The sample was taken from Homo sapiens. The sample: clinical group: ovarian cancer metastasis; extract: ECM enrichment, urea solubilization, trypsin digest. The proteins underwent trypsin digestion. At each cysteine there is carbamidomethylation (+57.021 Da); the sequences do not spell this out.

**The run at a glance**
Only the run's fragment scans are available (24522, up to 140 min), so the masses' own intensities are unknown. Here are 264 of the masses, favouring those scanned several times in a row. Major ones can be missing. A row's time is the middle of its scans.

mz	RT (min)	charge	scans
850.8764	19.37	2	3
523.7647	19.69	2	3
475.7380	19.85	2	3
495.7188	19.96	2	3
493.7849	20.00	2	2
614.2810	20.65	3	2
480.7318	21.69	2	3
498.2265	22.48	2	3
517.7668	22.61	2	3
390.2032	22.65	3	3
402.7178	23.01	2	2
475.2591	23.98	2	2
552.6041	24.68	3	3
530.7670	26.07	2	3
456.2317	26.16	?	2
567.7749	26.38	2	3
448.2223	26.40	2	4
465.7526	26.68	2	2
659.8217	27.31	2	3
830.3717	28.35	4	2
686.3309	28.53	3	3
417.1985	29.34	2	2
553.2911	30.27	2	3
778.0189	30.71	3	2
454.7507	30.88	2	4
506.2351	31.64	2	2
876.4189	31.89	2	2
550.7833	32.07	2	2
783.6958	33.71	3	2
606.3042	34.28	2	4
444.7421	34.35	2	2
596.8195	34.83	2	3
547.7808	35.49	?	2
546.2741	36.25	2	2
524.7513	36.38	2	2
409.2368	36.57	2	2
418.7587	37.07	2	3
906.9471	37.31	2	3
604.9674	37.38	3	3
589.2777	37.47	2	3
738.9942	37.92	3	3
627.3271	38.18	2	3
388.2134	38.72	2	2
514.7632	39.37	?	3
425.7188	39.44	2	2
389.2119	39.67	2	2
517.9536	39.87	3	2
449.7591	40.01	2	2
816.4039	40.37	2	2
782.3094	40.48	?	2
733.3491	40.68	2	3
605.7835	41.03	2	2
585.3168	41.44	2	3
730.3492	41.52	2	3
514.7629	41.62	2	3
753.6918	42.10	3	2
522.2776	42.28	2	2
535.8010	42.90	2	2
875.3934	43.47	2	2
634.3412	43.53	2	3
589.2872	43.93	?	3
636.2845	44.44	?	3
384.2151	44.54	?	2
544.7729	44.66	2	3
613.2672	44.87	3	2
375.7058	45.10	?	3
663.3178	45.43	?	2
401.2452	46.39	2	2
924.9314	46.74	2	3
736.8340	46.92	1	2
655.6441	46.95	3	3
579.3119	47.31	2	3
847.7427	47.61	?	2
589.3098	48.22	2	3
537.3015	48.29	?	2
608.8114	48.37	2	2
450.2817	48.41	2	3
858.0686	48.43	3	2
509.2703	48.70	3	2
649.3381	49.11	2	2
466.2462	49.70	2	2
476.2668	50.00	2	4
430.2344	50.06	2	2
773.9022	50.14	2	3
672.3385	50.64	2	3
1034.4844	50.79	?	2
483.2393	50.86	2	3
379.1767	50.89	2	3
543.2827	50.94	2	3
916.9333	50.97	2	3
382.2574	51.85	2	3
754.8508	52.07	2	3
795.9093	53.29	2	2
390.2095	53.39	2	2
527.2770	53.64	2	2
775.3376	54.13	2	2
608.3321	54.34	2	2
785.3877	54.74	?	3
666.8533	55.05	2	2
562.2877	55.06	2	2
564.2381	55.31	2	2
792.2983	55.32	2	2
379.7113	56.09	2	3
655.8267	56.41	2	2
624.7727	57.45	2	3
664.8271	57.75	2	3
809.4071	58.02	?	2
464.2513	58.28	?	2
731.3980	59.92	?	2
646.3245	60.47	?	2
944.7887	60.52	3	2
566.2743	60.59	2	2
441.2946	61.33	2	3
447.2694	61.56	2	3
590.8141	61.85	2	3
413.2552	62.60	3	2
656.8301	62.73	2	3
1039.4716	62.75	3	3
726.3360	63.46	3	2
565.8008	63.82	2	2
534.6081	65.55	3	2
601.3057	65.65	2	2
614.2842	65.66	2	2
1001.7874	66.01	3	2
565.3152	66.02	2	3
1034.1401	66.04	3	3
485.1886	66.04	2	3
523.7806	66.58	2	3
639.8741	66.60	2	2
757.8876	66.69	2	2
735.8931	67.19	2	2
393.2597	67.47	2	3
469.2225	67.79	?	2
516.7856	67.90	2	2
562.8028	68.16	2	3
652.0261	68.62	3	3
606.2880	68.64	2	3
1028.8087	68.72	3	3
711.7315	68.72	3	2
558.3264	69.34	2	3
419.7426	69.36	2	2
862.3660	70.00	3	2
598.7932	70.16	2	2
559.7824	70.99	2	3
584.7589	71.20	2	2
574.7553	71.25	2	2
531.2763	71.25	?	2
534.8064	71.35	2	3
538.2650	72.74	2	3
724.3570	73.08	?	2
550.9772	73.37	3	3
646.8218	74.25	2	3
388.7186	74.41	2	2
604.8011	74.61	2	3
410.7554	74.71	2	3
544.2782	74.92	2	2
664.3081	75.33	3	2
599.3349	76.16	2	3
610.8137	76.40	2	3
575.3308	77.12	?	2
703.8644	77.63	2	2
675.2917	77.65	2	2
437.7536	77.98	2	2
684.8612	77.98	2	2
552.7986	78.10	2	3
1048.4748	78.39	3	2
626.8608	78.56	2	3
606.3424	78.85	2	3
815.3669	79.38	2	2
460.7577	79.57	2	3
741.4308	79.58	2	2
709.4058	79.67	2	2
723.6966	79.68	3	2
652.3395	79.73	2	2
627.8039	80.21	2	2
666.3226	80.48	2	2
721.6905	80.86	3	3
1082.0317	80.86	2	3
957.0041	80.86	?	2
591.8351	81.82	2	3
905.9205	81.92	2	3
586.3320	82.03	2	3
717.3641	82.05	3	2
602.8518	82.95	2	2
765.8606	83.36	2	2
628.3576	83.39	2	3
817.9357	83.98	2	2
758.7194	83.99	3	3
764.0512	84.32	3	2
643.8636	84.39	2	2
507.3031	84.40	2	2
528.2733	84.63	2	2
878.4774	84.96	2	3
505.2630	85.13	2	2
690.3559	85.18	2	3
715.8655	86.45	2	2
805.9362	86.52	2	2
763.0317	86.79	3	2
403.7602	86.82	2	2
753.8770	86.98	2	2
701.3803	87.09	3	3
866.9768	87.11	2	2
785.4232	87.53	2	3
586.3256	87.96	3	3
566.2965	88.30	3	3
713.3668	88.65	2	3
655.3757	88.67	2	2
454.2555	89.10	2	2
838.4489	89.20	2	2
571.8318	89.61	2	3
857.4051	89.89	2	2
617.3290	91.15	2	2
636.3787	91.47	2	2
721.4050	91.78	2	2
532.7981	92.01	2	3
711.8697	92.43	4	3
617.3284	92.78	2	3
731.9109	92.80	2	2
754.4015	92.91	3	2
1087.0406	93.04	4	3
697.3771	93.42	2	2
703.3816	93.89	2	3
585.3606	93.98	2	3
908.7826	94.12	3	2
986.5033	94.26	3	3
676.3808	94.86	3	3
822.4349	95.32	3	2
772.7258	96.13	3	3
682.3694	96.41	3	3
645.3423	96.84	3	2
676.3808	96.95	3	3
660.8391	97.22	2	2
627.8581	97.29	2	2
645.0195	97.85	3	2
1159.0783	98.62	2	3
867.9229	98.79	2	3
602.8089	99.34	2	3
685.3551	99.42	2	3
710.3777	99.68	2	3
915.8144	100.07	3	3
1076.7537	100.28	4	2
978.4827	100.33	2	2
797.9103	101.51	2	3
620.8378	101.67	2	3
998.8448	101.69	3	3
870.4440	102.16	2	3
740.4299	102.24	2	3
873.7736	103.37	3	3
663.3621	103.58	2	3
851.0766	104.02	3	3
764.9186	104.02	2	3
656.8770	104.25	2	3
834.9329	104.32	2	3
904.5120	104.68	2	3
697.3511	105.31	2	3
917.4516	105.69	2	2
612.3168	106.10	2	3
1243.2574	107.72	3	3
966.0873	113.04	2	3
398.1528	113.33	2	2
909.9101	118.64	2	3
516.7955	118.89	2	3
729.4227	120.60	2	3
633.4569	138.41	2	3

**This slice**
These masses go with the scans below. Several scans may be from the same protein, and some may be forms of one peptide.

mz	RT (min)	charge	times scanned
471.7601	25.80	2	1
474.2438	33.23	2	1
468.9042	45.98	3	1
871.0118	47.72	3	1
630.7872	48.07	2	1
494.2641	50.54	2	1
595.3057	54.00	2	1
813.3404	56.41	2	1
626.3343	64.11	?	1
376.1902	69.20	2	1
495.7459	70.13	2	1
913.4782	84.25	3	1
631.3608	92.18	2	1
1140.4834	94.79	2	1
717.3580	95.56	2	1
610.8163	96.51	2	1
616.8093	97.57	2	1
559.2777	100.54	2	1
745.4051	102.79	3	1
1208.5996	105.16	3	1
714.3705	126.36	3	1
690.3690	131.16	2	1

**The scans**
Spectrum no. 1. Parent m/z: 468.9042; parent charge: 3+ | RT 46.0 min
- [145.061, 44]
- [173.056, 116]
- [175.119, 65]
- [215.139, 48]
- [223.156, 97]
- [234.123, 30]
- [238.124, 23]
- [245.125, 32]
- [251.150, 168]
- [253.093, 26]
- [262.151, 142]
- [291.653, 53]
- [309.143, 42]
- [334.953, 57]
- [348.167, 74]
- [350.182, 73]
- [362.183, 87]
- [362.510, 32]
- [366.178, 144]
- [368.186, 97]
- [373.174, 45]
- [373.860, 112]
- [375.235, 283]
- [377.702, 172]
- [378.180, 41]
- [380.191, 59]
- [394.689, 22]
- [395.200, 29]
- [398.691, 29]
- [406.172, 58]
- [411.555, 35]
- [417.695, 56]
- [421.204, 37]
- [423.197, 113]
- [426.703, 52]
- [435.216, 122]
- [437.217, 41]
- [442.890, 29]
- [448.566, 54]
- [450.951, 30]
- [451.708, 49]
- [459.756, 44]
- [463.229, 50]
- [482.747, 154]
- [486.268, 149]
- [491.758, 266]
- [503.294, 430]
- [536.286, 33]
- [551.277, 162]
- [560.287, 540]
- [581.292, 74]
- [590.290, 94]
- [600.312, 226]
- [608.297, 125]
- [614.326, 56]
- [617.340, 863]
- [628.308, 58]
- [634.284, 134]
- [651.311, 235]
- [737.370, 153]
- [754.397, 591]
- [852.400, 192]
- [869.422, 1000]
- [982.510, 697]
Call: [Carbamyl]-ELHLDHNQISR
Chance of being right: 0.90
Runners-up: nothing close
Peaks accounted for: 145.061 -> a(1), 173.056 -> b(1), 175.119 -> y(1), 223.156 -> int. LH-CO, 245.125 -> y(2)-NH3, 251.150 -> int. LH, 253.093 -> int. DH, 262.151 -> y(2), 366.178 -> int. HLD, 373.860 -> y(9) 3+, 375.235 -> y(3), 377.702 -> y(6) 2+, 394.689 -> b(6) 2+, 395.200 -> a(3), 411.555 -> y(10) 3+, 423.197 -> b(3), 426.703 -> y(7)-NH3 2+, 435.216 -> y(7) 2+, 451.708 -> b(7) 2+, 463.229 -> p-NH3 3+, 482.747 -> y(8)-H2O 2+, 486.268 -> y(4)-NH3, 491.758 -> y(8) 2+, 503.294 -> y(4), 536.286 -> b(4), 551.277 -> y(9)-H2O 2+, 560.287 -> y(9) 2+, 600.312 -> y(5)-NH3, 617.340 -> y(5), 651.311 -> b(5), 737.370 -> y(6)-NH3, 754.397 -> y(6), 852.400 -> y(7)-NH3, 869.422 -> y(7), 982.510 -> y(8)

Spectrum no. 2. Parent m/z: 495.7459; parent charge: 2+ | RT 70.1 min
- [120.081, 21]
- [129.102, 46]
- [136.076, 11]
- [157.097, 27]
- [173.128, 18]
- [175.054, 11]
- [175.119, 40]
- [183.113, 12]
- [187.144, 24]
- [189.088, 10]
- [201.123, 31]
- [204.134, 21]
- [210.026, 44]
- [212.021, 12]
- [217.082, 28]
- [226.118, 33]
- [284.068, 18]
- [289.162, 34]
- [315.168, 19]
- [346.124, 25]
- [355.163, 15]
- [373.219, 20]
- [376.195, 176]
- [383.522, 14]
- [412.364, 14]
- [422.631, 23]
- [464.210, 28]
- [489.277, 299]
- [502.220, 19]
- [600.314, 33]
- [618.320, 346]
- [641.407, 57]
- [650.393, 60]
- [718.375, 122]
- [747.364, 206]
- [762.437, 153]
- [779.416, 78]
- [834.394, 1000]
Call: [Carbamyl]-LSEELSGGR
Chance of being right: 0.90
Runners-up: nothing close
Peaks accounted for: 129.102 -> a(1), 157.097 -> b(1), 173.128 -> int. LS-CO, 175.119 -> y(1), 183.113 -> int. LS-H2O, 189.088 -> int. SE-CO, 201.123 -> int. LS, 217.082 -> int. SE, 226.118 -> b(2)-H2O, 289.162 -> y(3), 315.168 -> int. LSGG, 346.124 -> int. SEE, 355.163 -> b(3)-H2O, 376.195 -> y(4), 489.277 -> y(5), 502.220 -> b(4), 600.314 -> y(6)-H2O, 618.320 -> y(6), 747.364 -> y(7), 834.394 -> y(8)

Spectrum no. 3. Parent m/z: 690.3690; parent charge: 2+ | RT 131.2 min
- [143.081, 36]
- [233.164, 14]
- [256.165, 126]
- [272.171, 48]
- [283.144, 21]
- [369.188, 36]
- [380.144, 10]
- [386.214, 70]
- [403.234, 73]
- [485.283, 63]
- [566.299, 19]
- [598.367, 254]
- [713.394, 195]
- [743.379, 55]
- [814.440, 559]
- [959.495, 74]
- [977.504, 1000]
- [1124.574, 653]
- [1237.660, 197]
Call: [Carbamyl]-VLFYTDLVNPR
Chance of being right: 0.85
Runners-up: none of these (0.15)
Peaks accounted for: 143.081 -> b(1), 256.165 -> b(2), 272.171 -> y(2), 369.188 -> y(3)-NH3, 380.144 -> int. YTD, 386.214 -> y(3), 403.234 -> b(3), 485.283 -> y(4), 566.299 -> b(4), 598.367 -> y(5), 713.394 -> y(6), 814.440 -> y(7), 959.495 -> y(8)-H2O, 977.504 -> y(8), 1124.574 -> y(9), 1237.660 -> y(10)

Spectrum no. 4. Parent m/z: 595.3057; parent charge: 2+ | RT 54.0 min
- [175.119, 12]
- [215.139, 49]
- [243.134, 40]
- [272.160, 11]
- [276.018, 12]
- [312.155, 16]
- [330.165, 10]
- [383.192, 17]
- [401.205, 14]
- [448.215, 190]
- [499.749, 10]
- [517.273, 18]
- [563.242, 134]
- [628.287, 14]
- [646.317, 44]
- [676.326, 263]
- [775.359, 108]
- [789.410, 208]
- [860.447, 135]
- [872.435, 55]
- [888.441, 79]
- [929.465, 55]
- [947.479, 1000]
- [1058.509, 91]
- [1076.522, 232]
Call: IESALLDGSER
Chance of being right: 0.99
Runners-up: nothing close
Peaks accounted for: 175.119 -> y(1), 215.139 -> a(2), 243.134 -> b(2), 272.160 -> int. SAL, 312.155 -> b(3)-H2O, 330.165 -> b(3), 383.192 -> b(4)-H2O, 401.205 -> b(4), 448.215 -> y(4), 563.242 -> y(5), 676.326 -> y(6), 789.410 -> y(7), 860.447 -> y(8), 929.465 -> y(9)-H2O, 947.479 -> y(9), 1058.509 -> y(10)-H2O, 1076.522 -> y(10)

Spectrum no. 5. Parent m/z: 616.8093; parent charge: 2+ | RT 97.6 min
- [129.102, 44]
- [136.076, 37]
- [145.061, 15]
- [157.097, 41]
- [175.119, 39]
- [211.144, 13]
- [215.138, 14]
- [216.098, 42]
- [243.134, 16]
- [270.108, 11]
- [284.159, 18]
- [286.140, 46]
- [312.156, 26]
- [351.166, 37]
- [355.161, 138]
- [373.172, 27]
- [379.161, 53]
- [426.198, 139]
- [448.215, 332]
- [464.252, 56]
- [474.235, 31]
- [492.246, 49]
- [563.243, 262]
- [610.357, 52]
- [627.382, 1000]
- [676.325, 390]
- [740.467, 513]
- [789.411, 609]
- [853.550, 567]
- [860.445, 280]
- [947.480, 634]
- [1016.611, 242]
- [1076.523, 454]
Against scan 4, this peptide measures about 43.01 Da heavier. Recurring here: that scan's y(1), y(4), y(5), y(6), y(7), y(8), y(9) and y(10). Shifted by that mass: scan 4's b(2) to 286.140, b(3) to 373.172.
Call: [Carbamyl]-IESALLDGSER
Chance of being right: 0.85
Runners-up: none of these (0.15)
Peaks accounted for: 129.102 -> a(1), 145.061 -> int. GS, 157.097 -> b(1), 175.119 -> y(1), 286.140 -> b(2), 355.161 -> b(3)-H2O, 373.172 -> b(3), 426.198 -> b(4)-H2O, 448.215 -> y(4), 563.243 -> y(5), 676.325 -> y(6), 789.411 -> y(7), 860.445 -> y(8), 947.480 -> y(9), 1076.523 -> y(10)

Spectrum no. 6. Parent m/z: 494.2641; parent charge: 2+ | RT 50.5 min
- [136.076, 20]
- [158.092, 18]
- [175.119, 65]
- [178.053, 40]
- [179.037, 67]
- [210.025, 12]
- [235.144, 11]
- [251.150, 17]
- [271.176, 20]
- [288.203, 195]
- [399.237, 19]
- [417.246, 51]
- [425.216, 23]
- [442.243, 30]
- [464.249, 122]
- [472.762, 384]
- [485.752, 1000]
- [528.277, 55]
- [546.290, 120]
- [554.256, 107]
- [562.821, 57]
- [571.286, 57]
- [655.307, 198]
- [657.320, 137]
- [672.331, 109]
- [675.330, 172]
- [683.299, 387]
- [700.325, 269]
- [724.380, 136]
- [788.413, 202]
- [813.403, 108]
Call: DGLREEIR
Chance of being right: 0.98
Runners-up: nothing close
Peaks accounted for: 158.092 -> y(1)-NH3, 175.119 -> y(1), 271.176 -> y(2)-NH3, 288.203 -> y(2), 399.237 -> y(3)-H2O, 417.246 -> y(3), 425.216 -> b(4)-NH3, 442.243 -> b(4), 485.752 -> p-NH3 2+, 528.277 -> y(4)-H2O, 546.290 -> y(4), 554.256 -> b(5)-NH3, 571.286 -> b(5), 672.331 -> a(6), 683.299 -> b(6)-NH3, 700.325 -> b(6), 813.403 -> b(7)

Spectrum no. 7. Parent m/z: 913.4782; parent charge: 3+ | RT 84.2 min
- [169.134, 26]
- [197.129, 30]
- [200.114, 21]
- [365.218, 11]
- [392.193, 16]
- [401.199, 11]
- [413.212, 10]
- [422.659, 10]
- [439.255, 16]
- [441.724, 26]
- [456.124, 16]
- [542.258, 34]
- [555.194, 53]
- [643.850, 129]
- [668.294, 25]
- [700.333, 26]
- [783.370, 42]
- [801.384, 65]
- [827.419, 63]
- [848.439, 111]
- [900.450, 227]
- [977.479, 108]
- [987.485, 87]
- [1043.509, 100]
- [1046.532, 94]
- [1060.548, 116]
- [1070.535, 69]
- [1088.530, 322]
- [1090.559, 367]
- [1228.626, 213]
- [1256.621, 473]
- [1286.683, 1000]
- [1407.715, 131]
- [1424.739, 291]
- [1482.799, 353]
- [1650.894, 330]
Call: [Carbamyl]-RPSTSQTVSTPAPVPVIESTEAIEAK
Chance of being right: 0.35
Runners-up: none of these (0.65)
Peaks accounted for: 169.134 -> int. PV-CO, 197.129 -> int. PV, 200.114 -> b(1), 365.218 -> int. PAPV, 392.193 -> b(7)-H2O 2+, 401.199 -> b(7) 2+, 439.255 -> int. PVIE, 441.724 -> b(8)-H2O 2+, 643.850 -> y(12) 2+, 700.333 -> b(6), 783.370 -> b(7)-H2O, 801.384 -> b(7), 848.439 -> y(8), 900.450 -> b(8), 977.479 -> y(9), 987.485 -> b(9), 1070.535 -> b(10)-H2O, 1088.530 -> b(10), 1090.559 -> y(10), 1228.626 -> a(12), 1256.621 -> b(12), 1286.683 -> y(12), 1482.799 -> y(14), 1650.894 -> y(16)

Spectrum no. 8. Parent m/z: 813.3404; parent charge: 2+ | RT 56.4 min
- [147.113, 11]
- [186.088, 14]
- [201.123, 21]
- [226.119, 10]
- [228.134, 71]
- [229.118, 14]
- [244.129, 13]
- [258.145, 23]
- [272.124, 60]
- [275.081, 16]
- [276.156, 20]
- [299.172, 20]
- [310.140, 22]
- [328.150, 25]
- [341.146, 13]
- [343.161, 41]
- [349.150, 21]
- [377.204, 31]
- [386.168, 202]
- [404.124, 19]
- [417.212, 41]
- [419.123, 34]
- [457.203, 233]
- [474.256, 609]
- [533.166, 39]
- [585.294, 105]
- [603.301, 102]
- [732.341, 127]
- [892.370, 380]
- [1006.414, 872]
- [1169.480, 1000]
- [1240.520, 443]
Call: [Carbamyl]-DINAYNCEEPTEK
Chance of being right: 0.85
Runners-up: none of these (0.15)
Peaks accounted for: 147.113 -> y(1), 186.088 -> int. NA, 228.134 -> int. IN, 244.129 -> a(2), 258.145 -> y(2)-H2O, 272.124 -> b(2), 275.081 -> int. NC, 276.156 -> y(2), 299.172 -> int. INA, 310.140 -> int. EPT-H2O, 328.150 -> int. EPT, 349.150 -> int. NAY, 377.204 -> y(3), 386.168 -> b(3), 404.124 -> int. NCE, 419.123 -> int. CEE, 457.203 -> b(4), 474.256 -> y(4), 533.166 -> int. NCEE, 585.294 -> y(5)-H2O, 603.301 -> y(5), 732.341 -> y(6), 892.370 -> y(7), 1006.414 -> y(8), 1169.480 -> y(9), 1240.520 -> y(10)

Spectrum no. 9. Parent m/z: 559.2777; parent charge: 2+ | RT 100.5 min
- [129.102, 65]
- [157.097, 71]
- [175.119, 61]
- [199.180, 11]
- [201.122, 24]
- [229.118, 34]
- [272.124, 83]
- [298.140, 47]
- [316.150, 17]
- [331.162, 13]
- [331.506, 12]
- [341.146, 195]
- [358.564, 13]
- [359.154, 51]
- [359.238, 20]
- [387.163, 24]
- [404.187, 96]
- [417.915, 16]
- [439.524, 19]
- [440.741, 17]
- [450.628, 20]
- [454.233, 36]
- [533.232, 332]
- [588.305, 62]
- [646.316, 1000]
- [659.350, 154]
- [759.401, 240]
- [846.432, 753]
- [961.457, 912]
Call: [Carbamyl]-IDSLLENDR
Chance of being right: 0.85
Runners-up: none of these (0.15)
Peaks accounted for: 129.102 -> a(1), 157.097 -> b(1), 175.119 -> y(1), 201.122 -> int. SL, 272.124 -> b(2), 298.140 -> int. DSL-H2O, 316.150 -> int. DSL, 331.162 -> a(3), 341.146 -> b(3)-H2O, 359.154 -> b(3), 387.163 -> y(3)-NH3, 404.187 -> y(3), 454.233 -> b(4)-H2O, 533.232 -> y(4), 646.316 -> y(5), 759.401 -> y(6), 846.432 -> y(7), 961.457 -> y(8)

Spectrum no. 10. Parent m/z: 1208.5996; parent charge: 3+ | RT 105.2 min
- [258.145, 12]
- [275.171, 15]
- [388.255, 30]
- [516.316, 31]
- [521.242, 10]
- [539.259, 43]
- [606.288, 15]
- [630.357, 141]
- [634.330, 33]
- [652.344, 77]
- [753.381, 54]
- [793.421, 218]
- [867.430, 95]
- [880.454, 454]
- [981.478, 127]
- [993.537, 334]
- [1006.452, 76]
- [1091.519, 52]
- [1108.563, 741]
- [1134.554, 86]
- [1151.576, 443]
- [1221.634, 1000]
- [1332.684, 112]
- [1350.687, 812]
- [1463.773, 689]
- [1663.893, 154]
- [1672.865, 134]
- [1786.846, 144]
Call: LSHNSLTNNGLASNTFN[Deamidated]SSSLLELDLSYNQLQK
Chance of being right: 0.55
Runners-up: LSHNSLTNNGLASN[Deamidated]TFNSSSLLELDLSYNQLQK (0.30); none of these (0.15)
Peaks accounted for under the best match: 258.145 -> y(2)-NH3, 275.171 -> y(2), 388.255 -> y(3), 516.316 -> y(4), 521.242 -> b(5)-H2O, 539.259 -> b(5), 630.357 -> y(5), 634.330 -> b(6)-H2O, 652.344 -> b(6), 753.381 -> b(7), 793.421 -> y(6), 867.430 -> b(8), 880.454 -> y(7), 981.478 -> b(9), 993.537 -> y(8), 1108.563 -> y(9), 1134.554 -> b(11)-NH3, 1151.576 -> b(11), 1221.634 -> y(10), 1332.684 -> y(11)-H2O, 1350.687 -> y(11), 1463.773 -> y(12), 1663.893 -> y(14), 1786.846 -> b(17)

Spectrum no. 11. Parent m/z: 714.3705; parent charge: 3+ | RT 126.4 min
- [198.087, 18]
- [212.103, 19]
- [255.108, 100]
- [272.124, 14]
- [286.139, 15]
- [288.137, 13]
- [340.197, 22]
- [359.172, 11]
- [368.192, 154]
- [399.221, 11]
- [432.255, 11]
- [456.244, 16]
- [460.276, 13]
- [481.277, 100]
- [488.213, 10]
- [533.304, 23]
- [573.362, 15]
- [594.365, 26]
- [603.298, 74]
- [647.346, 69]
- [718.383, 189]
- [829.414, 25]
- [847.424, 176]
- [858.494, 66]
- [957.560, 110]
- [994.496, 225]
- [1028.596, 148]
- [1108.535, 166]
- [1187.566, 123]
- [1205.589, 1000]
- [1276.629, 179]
Call: [Carbamyl]-PGGLLLGDVAPNFEANTTVGR
Chance of being right: 0.85
Runners-up: none of these (0.15)
Peaks accounted for: 198.087 -> b(2), 212.103 -> int. PN, 255.108 -> b(3), 272.124 -> int. GDV, 286.139 -> int. LGD, 340.197 -> a(4), 359.172 -> int. PNF, 368.192 -> b(4), 399.221 -> int. LLGD, 432.255 -> y(4), 481.277 -> b(5), 488.213 -> int. PNFE, 533.304 -> y(5), 594.365 -> b(6), 603.298 -> y(11) 2+, 647.346 -> y(6), 718.383 -> y(7), 829.414 -> y(8)-H2O, 847.424 -> y(8), 994.496 -> y(9), 1108.535 -> y(10), 1205.589 -> y(11), 1276.629 -> y(12)

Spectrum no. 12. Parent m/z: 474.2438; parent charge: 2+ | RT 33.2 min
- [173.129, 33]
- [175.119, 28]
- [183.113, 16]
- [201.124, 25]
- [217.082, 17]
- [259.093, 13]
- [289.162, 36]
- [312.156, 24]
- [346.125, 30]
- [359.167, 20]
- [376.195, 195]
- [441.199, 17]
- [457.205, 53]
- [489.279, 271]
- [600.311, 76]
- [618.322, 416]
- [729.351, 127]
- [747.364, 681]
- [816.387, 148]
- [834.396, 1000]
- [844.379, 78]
Relative to scan 2, this peptide measures about 43.00 Da lighter. Shared peaks include that scan's y(1), y(3), y(4), y(5), y(6), y(7) and y(8).
Call: LSEELSGGR
Chance of being right: 0.99
Runners-up: nothing close
Peaks accounted for: 173.129 -> a(2), 175.119 -> y(1), 183.113 -> b(2)-H2O, 201.124 -> b(2), 217.082 -> int. SE, 259.093 -> int. EE, 289.162 -> y(3), 312.156 -> b(3)-H2O, 346.125 -> int. SEE, 359.167 -> y(4)-NH3, 376.195 -> y(4), 441.199 -> b(4)-H2O, 489.279 -> y(5), 600.311 -> y(6)-H2O, 618.322 -> y(6), 729.351 -> y(7)-H2O, 747.364 -> y(7), 816.387 -> y(8)-H2O, 834.396 -> y(8)

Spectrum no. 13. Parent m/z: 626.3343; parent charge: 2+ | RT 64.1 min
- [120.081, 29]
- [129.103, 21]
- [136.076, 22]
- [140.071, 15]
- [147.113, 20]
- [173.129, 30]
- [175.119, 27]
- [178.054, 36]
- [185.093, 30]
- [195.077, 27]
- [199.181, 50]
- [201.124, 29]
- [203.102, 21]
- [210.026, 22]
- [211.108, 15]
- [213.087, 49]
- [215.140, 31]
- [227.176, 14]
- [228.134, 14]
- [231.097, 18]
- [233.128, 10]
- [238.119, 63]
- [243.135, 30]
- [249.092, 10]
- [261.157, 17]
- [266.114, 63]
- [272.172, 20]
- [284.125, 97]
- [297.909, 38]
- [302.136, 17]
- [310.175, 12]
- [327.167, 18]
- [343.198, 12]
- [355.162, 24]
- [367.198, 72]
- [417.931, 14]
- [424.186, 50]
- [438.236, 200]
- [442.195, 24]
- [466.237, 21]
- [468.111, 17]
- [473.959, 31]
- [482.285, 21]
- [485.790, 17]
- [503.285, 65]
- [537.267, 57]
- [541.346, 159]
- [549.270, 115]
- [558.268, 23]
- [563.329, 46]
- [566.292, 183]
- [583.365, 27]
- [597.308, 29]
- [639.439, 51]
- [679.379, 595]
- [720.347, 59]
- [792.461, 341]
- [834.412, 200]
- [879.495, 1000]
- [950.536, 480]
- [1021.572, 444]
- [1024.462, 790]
Call: ETAASLLQAGYK
Chance of being right: 0.99
Runners-up: nothing close
Peaks accounted for: 129.103 -> y(1)-H2O, 136.076 -> Y immonium, 147.113 -> y(1), 173.129 -> int. SL-CO, 199.181 -> int. LL-CO, 201.124 -> int. SL, 203.102 -> a(2), 213.087 -> b(2)-H2O, 227.176 -> int. LL, 231.097 -> b(2), 284.125 -> b(3)-H2O, 302.136 -> b(3), 310.175 -> y(2), 343.198 -> int. AASL, 355.162 -> b(4)-H2O, 367.198 -> y(3), 438.236 -> y(4), 442.195 -> b(5)-H2O, 549.270 -> y(5)-NH3, 566.292 -> y(5), 679.379 -> y(6), 792.461 -> y(7), 879.495 -> y(8), 950.536 -> y(9), 1021.572 -> y(10)

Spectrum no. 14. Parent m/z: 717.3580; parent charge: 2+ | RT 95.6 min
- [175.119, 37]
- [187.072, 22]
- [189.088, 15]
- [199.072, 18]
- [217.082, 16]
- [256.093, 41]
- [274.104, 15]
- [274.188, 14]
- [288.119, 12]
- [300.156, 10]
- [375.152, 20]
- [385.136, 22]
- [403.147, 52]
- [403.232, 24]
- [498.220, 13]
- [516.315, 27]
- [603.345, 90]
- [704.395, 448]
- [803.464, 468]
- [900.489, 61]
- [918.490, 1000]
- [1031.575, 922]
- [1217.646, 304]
Call: DTGELN[Deamidated]VTSILDR
Chance of being right: 0.99
Runners-up: nothing close
Peaks accounted for: 175.119 -> y(1), 187.072 -> int. GE, 189.088 -> a(2), 199.072 -> b(2)-H2O, 217.082 -> b(2), 256.093 -> b(3)-H2O, 274.104 -> b(3), 288.119 -> int. TGE, 300.156 -> int. GEL, 375.152 -> a(4), 385.136 -> b(4)-H2O, 403.147 -> b(4), 403.232 -> y(3), 498.220 -> b(5)-H2O, 516.315 -> y(4), 603.345 -> y(5), 704.395 -> y(6), 803.464 -> y(7), 900.489 -> y(8)-H2O, 918.490 -> y(8), 1031.575 -> y(9), 1217.646 -> y(11)

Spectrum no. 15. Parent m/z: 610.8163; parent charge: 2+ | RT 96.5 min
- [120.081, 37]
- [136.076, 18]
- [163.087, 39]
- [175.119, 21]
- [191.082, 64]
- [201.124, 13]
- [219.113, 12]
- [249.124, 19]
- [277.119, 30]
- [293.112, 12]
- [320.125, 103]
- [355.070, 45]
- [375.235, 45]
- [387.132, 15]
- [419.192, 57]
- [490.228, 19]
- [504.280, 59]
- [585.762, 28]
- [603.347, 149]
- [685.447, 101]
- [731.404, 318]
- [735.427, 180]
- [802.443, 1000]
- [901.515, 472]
Call: [Carbamyl]-FEVAQVESLR
Chance of being right: 0.85
Runners-up: none of these (0.15)
Peaks accounted for: 120.081 -> F immonium, 163.087 -> a(1), 175.119 -> y(1), 191.082 -> b(1), 201.124 -> int. SL, 320.125 -> b(2), 375.235 -> y(3), 419.192 -> b(3), 490.228 -> b(4), 504.280 -> y(4), 603.347 -> y(5), 731.404 -> y(6), 802.443 -> y(7), 901.515 -> y(8)

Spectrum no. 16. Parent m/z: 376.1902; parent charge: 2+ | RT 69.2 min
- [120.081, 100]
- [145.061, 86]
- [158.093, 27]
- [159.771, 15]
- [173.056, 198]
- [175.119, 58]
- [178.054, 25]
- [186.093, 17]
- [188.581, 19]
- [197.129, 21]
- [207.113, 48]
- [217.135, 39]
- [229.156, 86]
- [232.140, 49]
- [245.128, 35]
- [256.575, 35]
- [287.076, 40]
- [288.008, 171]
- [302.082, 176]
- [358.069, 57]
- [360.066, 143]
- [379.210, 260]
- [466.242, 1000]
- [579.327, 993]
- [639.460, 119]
Call: DGLSFGR
Chance of being right: 0.99
Runners-up: nothing close
Peaks accounted for: 120.081 -> F immonium, 145.061 -> a(2), 158.093 -> y(1)-NH3, 173.056 -> b(2), 175.119 -> y(1), 232.140 -> y(2), 379.210 -> y(3), 466.242 -> y(4), 579.327 -> y(5)

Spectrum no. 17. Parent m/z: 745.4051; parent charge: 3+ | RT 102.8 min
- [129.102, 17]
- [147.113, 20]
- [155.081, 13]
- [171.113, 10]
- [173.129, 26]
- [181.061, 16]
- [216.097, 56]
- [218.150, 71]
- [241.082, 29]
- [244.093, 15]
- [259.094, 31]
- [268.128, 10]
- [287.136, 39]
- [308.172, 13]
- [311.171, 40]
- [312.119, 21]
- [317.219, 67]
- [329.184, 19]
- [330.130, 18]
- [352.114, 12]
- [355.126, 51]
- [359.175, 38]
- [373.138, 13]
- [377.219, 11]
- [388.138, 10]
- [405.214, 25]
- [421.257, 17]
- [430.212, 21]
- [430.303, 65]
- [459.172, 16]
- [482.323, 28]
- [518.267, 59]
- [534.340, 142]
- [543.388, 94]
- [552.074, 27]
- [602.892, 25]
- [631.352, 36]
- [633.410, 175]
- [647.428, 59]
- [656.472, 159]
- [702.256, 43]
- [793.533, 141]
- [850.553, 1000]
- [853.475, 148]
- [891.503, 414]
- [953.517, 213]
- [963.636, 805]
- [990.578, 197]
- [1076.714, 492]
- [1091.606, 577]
Call: ISQAEEEDQQLLGHLLLVAK
Chance of being right: 0.99
Runners-up: nothing close
Peaks accounted for: 129.102 -> y(1)-H2O, 147.113 -> y(1), 171.113 -> int. LG, 173.129 -> a(2), 216.097 -> int. SQ, 218.150 -> y(2), 241.082 -> int. EE-H2O, 244.093 -> int. DQ, 259.094 -> int. EE, 287.136 -> int. SQA, 308.172 -> int. LGH, 311.171 -> b(3)-H2O, 312.119 -> int. AEE-H2O, 317.219 -> y(3), 329.184 -> b(3), 330.130 -> int. AEE, 355.126 -> int. EDQ-H2O, 373.138 -> int. EDQ, 388.138 -> int. EEE, 421.257 -> int. LLGH, 430.303 -> y(4), 459.172 -> int. AEEE, 482.323 -> y(9) 2+, 543.388 -> y(5), 602.892 -> y(11) 2+, 656.472 -> y(6), 793.533 -> y(7), 850.553 -> y(8), 853.475 -> y(15) 2+, 953.517 -> y(17) 2+, 963.636 -> y(9), 1076.714 -> y(10)

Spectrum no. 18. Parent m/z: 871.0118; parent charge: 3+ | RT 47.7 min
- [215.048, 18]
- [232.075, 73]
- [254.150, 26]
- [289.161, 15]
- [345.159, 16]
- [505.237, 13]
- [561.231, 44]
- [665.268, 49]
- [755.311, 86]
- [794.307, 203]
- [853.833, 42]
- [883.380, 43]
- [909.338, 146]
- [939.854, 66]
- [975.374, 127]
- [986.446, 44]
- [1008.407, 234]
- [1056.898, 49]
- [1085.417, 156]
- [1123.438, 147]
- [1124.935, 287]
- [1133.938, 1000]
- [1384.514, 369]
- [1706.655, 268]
Call: ACLPGYAGDGHQCTDVDECSENR
Chance of being right: 0.99
Runners-up: nothing close
Peaks accounted for: 232.075 -> b(2), 289.161 -> y(2), 345.159 -> b(3), 505.237 -> y(4), 561.231 -> int. PGYAGD, 665.268 -> y(5), 794.307 -> y(6), 853.833 -> y(14) 2+, 909.338 -> y(7), 939.854 -> y(16) 2+, 975.374 -> y(17) 2+, 1008.407 -> y(8), 1056.898 -> y(18) 2+, 1085.417 -> y(19) 2+, 1123.438 -> y(9), 1124.935 -> y(20)-H2O 2+, 1133.938 -> y(20) 2+, 1384.514 -> y(11), 1706.655 -> y(14)

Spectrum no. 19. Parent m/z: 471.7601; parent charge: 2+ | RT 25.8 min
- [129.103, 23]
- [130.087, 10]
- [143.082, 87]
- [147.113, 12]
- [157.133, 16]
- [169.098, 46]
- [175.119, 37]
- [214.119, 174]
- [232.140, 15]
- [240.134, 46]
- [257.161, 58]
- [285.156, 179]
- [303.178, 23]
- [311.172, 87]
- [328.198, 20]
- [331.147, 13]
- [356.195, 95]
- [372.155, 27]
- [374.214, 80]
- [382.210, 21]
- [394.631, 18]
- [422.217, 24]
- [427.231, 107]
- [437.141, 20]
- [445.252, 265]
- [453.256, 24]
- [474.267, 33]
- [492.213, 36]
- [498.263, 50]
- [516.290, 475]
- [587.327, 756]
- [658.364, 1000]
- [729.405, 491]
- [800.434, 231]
Call: AAAAAAAAAAGR
Chance of being right: 0.99
Runners-up: nothing close
Peaks accounted for: 143.082 -> b(2), 175.119 -> y(1), 214.119 -> b(3), 232.140 -> y(2), 257.161 -> a(4), 285.156 -> b(4), 303.178 -> y(3), 328.198 -> a(5), 356.195 -> b(5), 374.214 -> y(4), 427.231 -> b(6), 445.252 -> y(5), 498.263 -> b(7), 516.290 -> y(6), 587.327 -> y(7), 658.364 -> y(8), 729.405 -> y(9), 800.434 -> y(10)

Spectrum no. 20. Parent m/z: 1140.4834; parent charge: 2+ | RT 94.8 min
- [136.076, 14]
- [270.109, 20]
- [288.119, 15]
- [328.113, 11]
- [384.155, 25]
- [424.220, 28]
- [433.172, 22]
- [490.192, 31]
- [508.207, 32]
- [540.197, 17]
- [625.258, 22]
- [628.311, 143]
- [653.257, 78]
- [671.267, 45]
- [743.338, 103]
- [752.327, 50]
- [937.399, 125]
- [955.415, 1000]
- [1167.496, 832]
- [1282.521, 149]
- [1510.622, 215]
Call: N[Deamidated]ATYGYVLDDPDPDDGFNYK
Chance of being right: 0.98
Runners-up: nothing close
Peaks accounted for: 136.076 -> Y immonium, 270.109 -> b(3)-H2O, 288.119 -> b(3), 328.113 -> int. DDP, 384.155 -> int. YGY, 424.220 -> y(3), 433.172 -> b(4)-H2O, 490.192 -> b(5)-H2O, 508.207 -> b(5), 540.197 -> int. PDPDD, 628.311 -> y(5), 653.257 -> b(6)-H2O, 671.267 -> b(6), 743.338 -> y(6), 752.327 -> b(7)-H2O, 937.399 -> y(8)-H2O, 955.415 -> y(8), 1167.496 -> y(10), 1282.521 -> y(11), 1510.622 -> y(13)

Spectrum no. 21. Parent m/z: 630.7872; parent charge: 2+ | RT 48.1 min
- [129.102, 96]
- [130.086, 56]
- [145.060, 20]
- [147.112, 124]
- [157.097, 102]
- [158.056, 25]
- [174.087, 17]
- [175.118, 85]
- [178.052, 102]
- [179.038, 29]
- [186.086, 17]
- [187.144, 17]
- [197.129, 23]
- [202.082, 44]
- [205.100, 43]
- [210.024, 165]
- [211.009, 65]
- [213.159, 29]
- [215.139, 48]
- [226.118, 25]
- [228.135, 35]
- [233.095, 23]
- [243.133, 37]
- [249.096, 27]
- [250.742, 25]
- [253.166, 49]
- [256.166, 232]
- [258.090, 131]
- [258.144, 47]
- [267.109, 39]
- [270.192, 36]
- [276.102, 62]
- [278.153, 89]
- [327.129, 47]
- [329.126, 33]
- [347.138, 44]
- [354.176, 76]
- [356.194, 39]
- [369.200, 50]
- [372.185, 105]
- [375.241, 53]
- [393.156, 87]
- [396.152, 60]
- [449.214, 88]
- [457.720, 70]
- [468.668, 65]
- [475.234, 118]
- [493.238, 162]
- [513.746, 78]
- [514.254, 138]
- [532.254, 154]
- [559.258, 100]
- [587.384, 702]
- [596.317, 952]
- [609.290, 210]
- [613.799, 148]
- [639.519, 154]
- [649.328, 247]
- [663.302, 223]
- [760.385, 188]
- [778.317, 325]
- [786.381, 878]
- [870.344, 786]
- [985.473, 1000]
Call: [Carbamyl]-TMAQHEELMK
Chance of being right: 0.85
Runners-up: none of these (0.15)
Peaks accounted for: 129.102 -> y(1)-H2O, 130.086 -> y(1)-NH3, 145.060 -> b(1), 147.112 -> y(1), 215.139 -> int. EL-CO, 243.133 -> int. EL, 249.096 -> int. HE-H2O, 258.090 -> b(2)-H2O, 267.109 -> int. HE, 276.102 -> b(2), 278.153 -> y(2), 329.126 -> b(3)-H2O, 347.138 -> b(3), 396.152 -> int. HEE, 449.214 -> y(7)-NH3 2+, 457.720 -> y(7) 2+, 493.238 -> y(8) 2+, 649.328 -> y(5), 786.381 -> y(6), 870.344 -> b(7), 985.473 -> y(8)

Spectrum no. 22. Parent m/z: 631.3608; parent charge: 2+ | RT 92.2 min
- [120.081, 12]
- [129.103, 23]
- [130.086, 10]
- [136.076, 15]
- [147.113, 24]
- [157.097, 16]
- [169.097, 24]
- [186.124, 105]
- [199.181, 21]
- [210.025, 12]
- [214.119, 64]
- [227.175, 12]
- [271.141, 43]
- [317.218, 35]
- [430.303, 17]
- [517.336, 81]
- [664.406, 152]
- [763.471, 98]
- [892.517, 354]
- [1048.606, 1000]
Call: NVGVEVFSLGIK
Chance of being right: 0.99
Runners-up: nothing close
Peaks accounted for: 120.081 -> F immonium, 129.103 -> y(1)-H2O, 130.086 -> y(1)-NH3, 147.113 -> y(1), 157.097 -> int. VG, 186.124 -> a(2), 214.119 -> b(2), 271.141 -> b(3), 317.218 -> y(3), 430.303 -> y(4), 517.336 -> y(5), 664.406 -> y(6), 763.471 -> y(7), 892.517 -> y(8), 1048.606 -> y(10)

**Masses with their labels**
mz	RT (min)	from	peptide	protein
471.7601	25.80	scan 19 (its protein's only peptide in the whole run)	AAAAAAAAAAGR	PTBP2 (rests on one peptide)
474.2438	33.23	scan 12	LSEELSGGR	ACTR3 (or a close relative)
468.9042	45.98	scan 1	[Carbamyl]-ELHLDHNQISR	FMOD
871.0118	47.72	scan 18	ACLPGYAGDGHQCTDVDECSENR	NID2
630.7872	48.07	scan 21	[Carbamyl]-TMAQHEELMK	TPR
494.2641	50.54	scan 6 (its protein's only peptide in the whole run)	DGLREEIR	SYNC (rests on one peptide)
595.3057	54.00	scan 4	IESALLDGSER	NID2
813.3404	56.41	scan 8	[Carbamyl]-DINAYNCEEPTEK	PRDX6
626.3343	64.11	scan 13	ETAASLLQAGYK	F2
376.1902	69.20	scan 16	DGLSFGR	MOGS
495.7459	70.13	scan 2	[Carbamyl]-LSEELSGGR	ACTR3 (or a close relative)
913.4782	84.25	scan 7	[Carbamyl]-RPSTSQTVSTPAPVPVIESTEAIEAK (only a guess)	TPR, if the peptide is right
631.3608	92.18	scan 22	NVGVEVFSLGIK	COL12A1
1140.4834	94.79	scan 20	N[Deamidated]ATYGYVLDDPDPDDGFNYK	CALU
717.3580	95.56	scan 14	DTGELN[Deamidated]VTSILDR	DSG2
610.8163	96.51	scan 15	[Carbamyl]-FEVAQVESLR	TPR
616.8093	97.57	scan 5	[Carbamyl]-IESALLDGSER	NID2
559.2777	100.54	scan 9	[Carbamyl]-IDSLLENDR	CLU
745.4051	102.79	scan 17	ISQAEEEDQQLLGHLLLVAK	HINT2
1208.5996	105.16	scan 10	LSHNSLTNNGLASNTFN[Deamidated]SSSLLELDLSYNQLQK (uncertain)	FMOD
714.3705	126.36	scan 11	[Carbamyl]-PGGLLLGDVAPNFEANTTVGR	PRDX6
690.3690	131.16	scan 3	[Carbamyl]-VLFYTDLVNPR	NID2

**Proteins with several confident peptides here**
- Scans 1 and 10: 2 peptides of Fibromodulin (FMOD, Q06828). These scans cover residues 180-190 and 275-307 of its 376 residues.
- Scans 3, 4, 5 and 18: 3 peptides of Nidogen-2 (NID2, Q14112). These scans cover residues 878-900, 1210-1220 and 1222-1232 of its 1375 residues.
- Scans 8 and 11: 2 peptides of Peroxiredoxin-6 (PRDX6, P30041). These scans cover residues 2-22 and 85-97 of its 224 residues.
- Scans 15 and 21: 2 peptides of Nucleoprotein TPR (TPR, P12270). These scans cover residues 1214-1223 and 1255-1264 of its 2363 residues. Scan 7 may belong here too.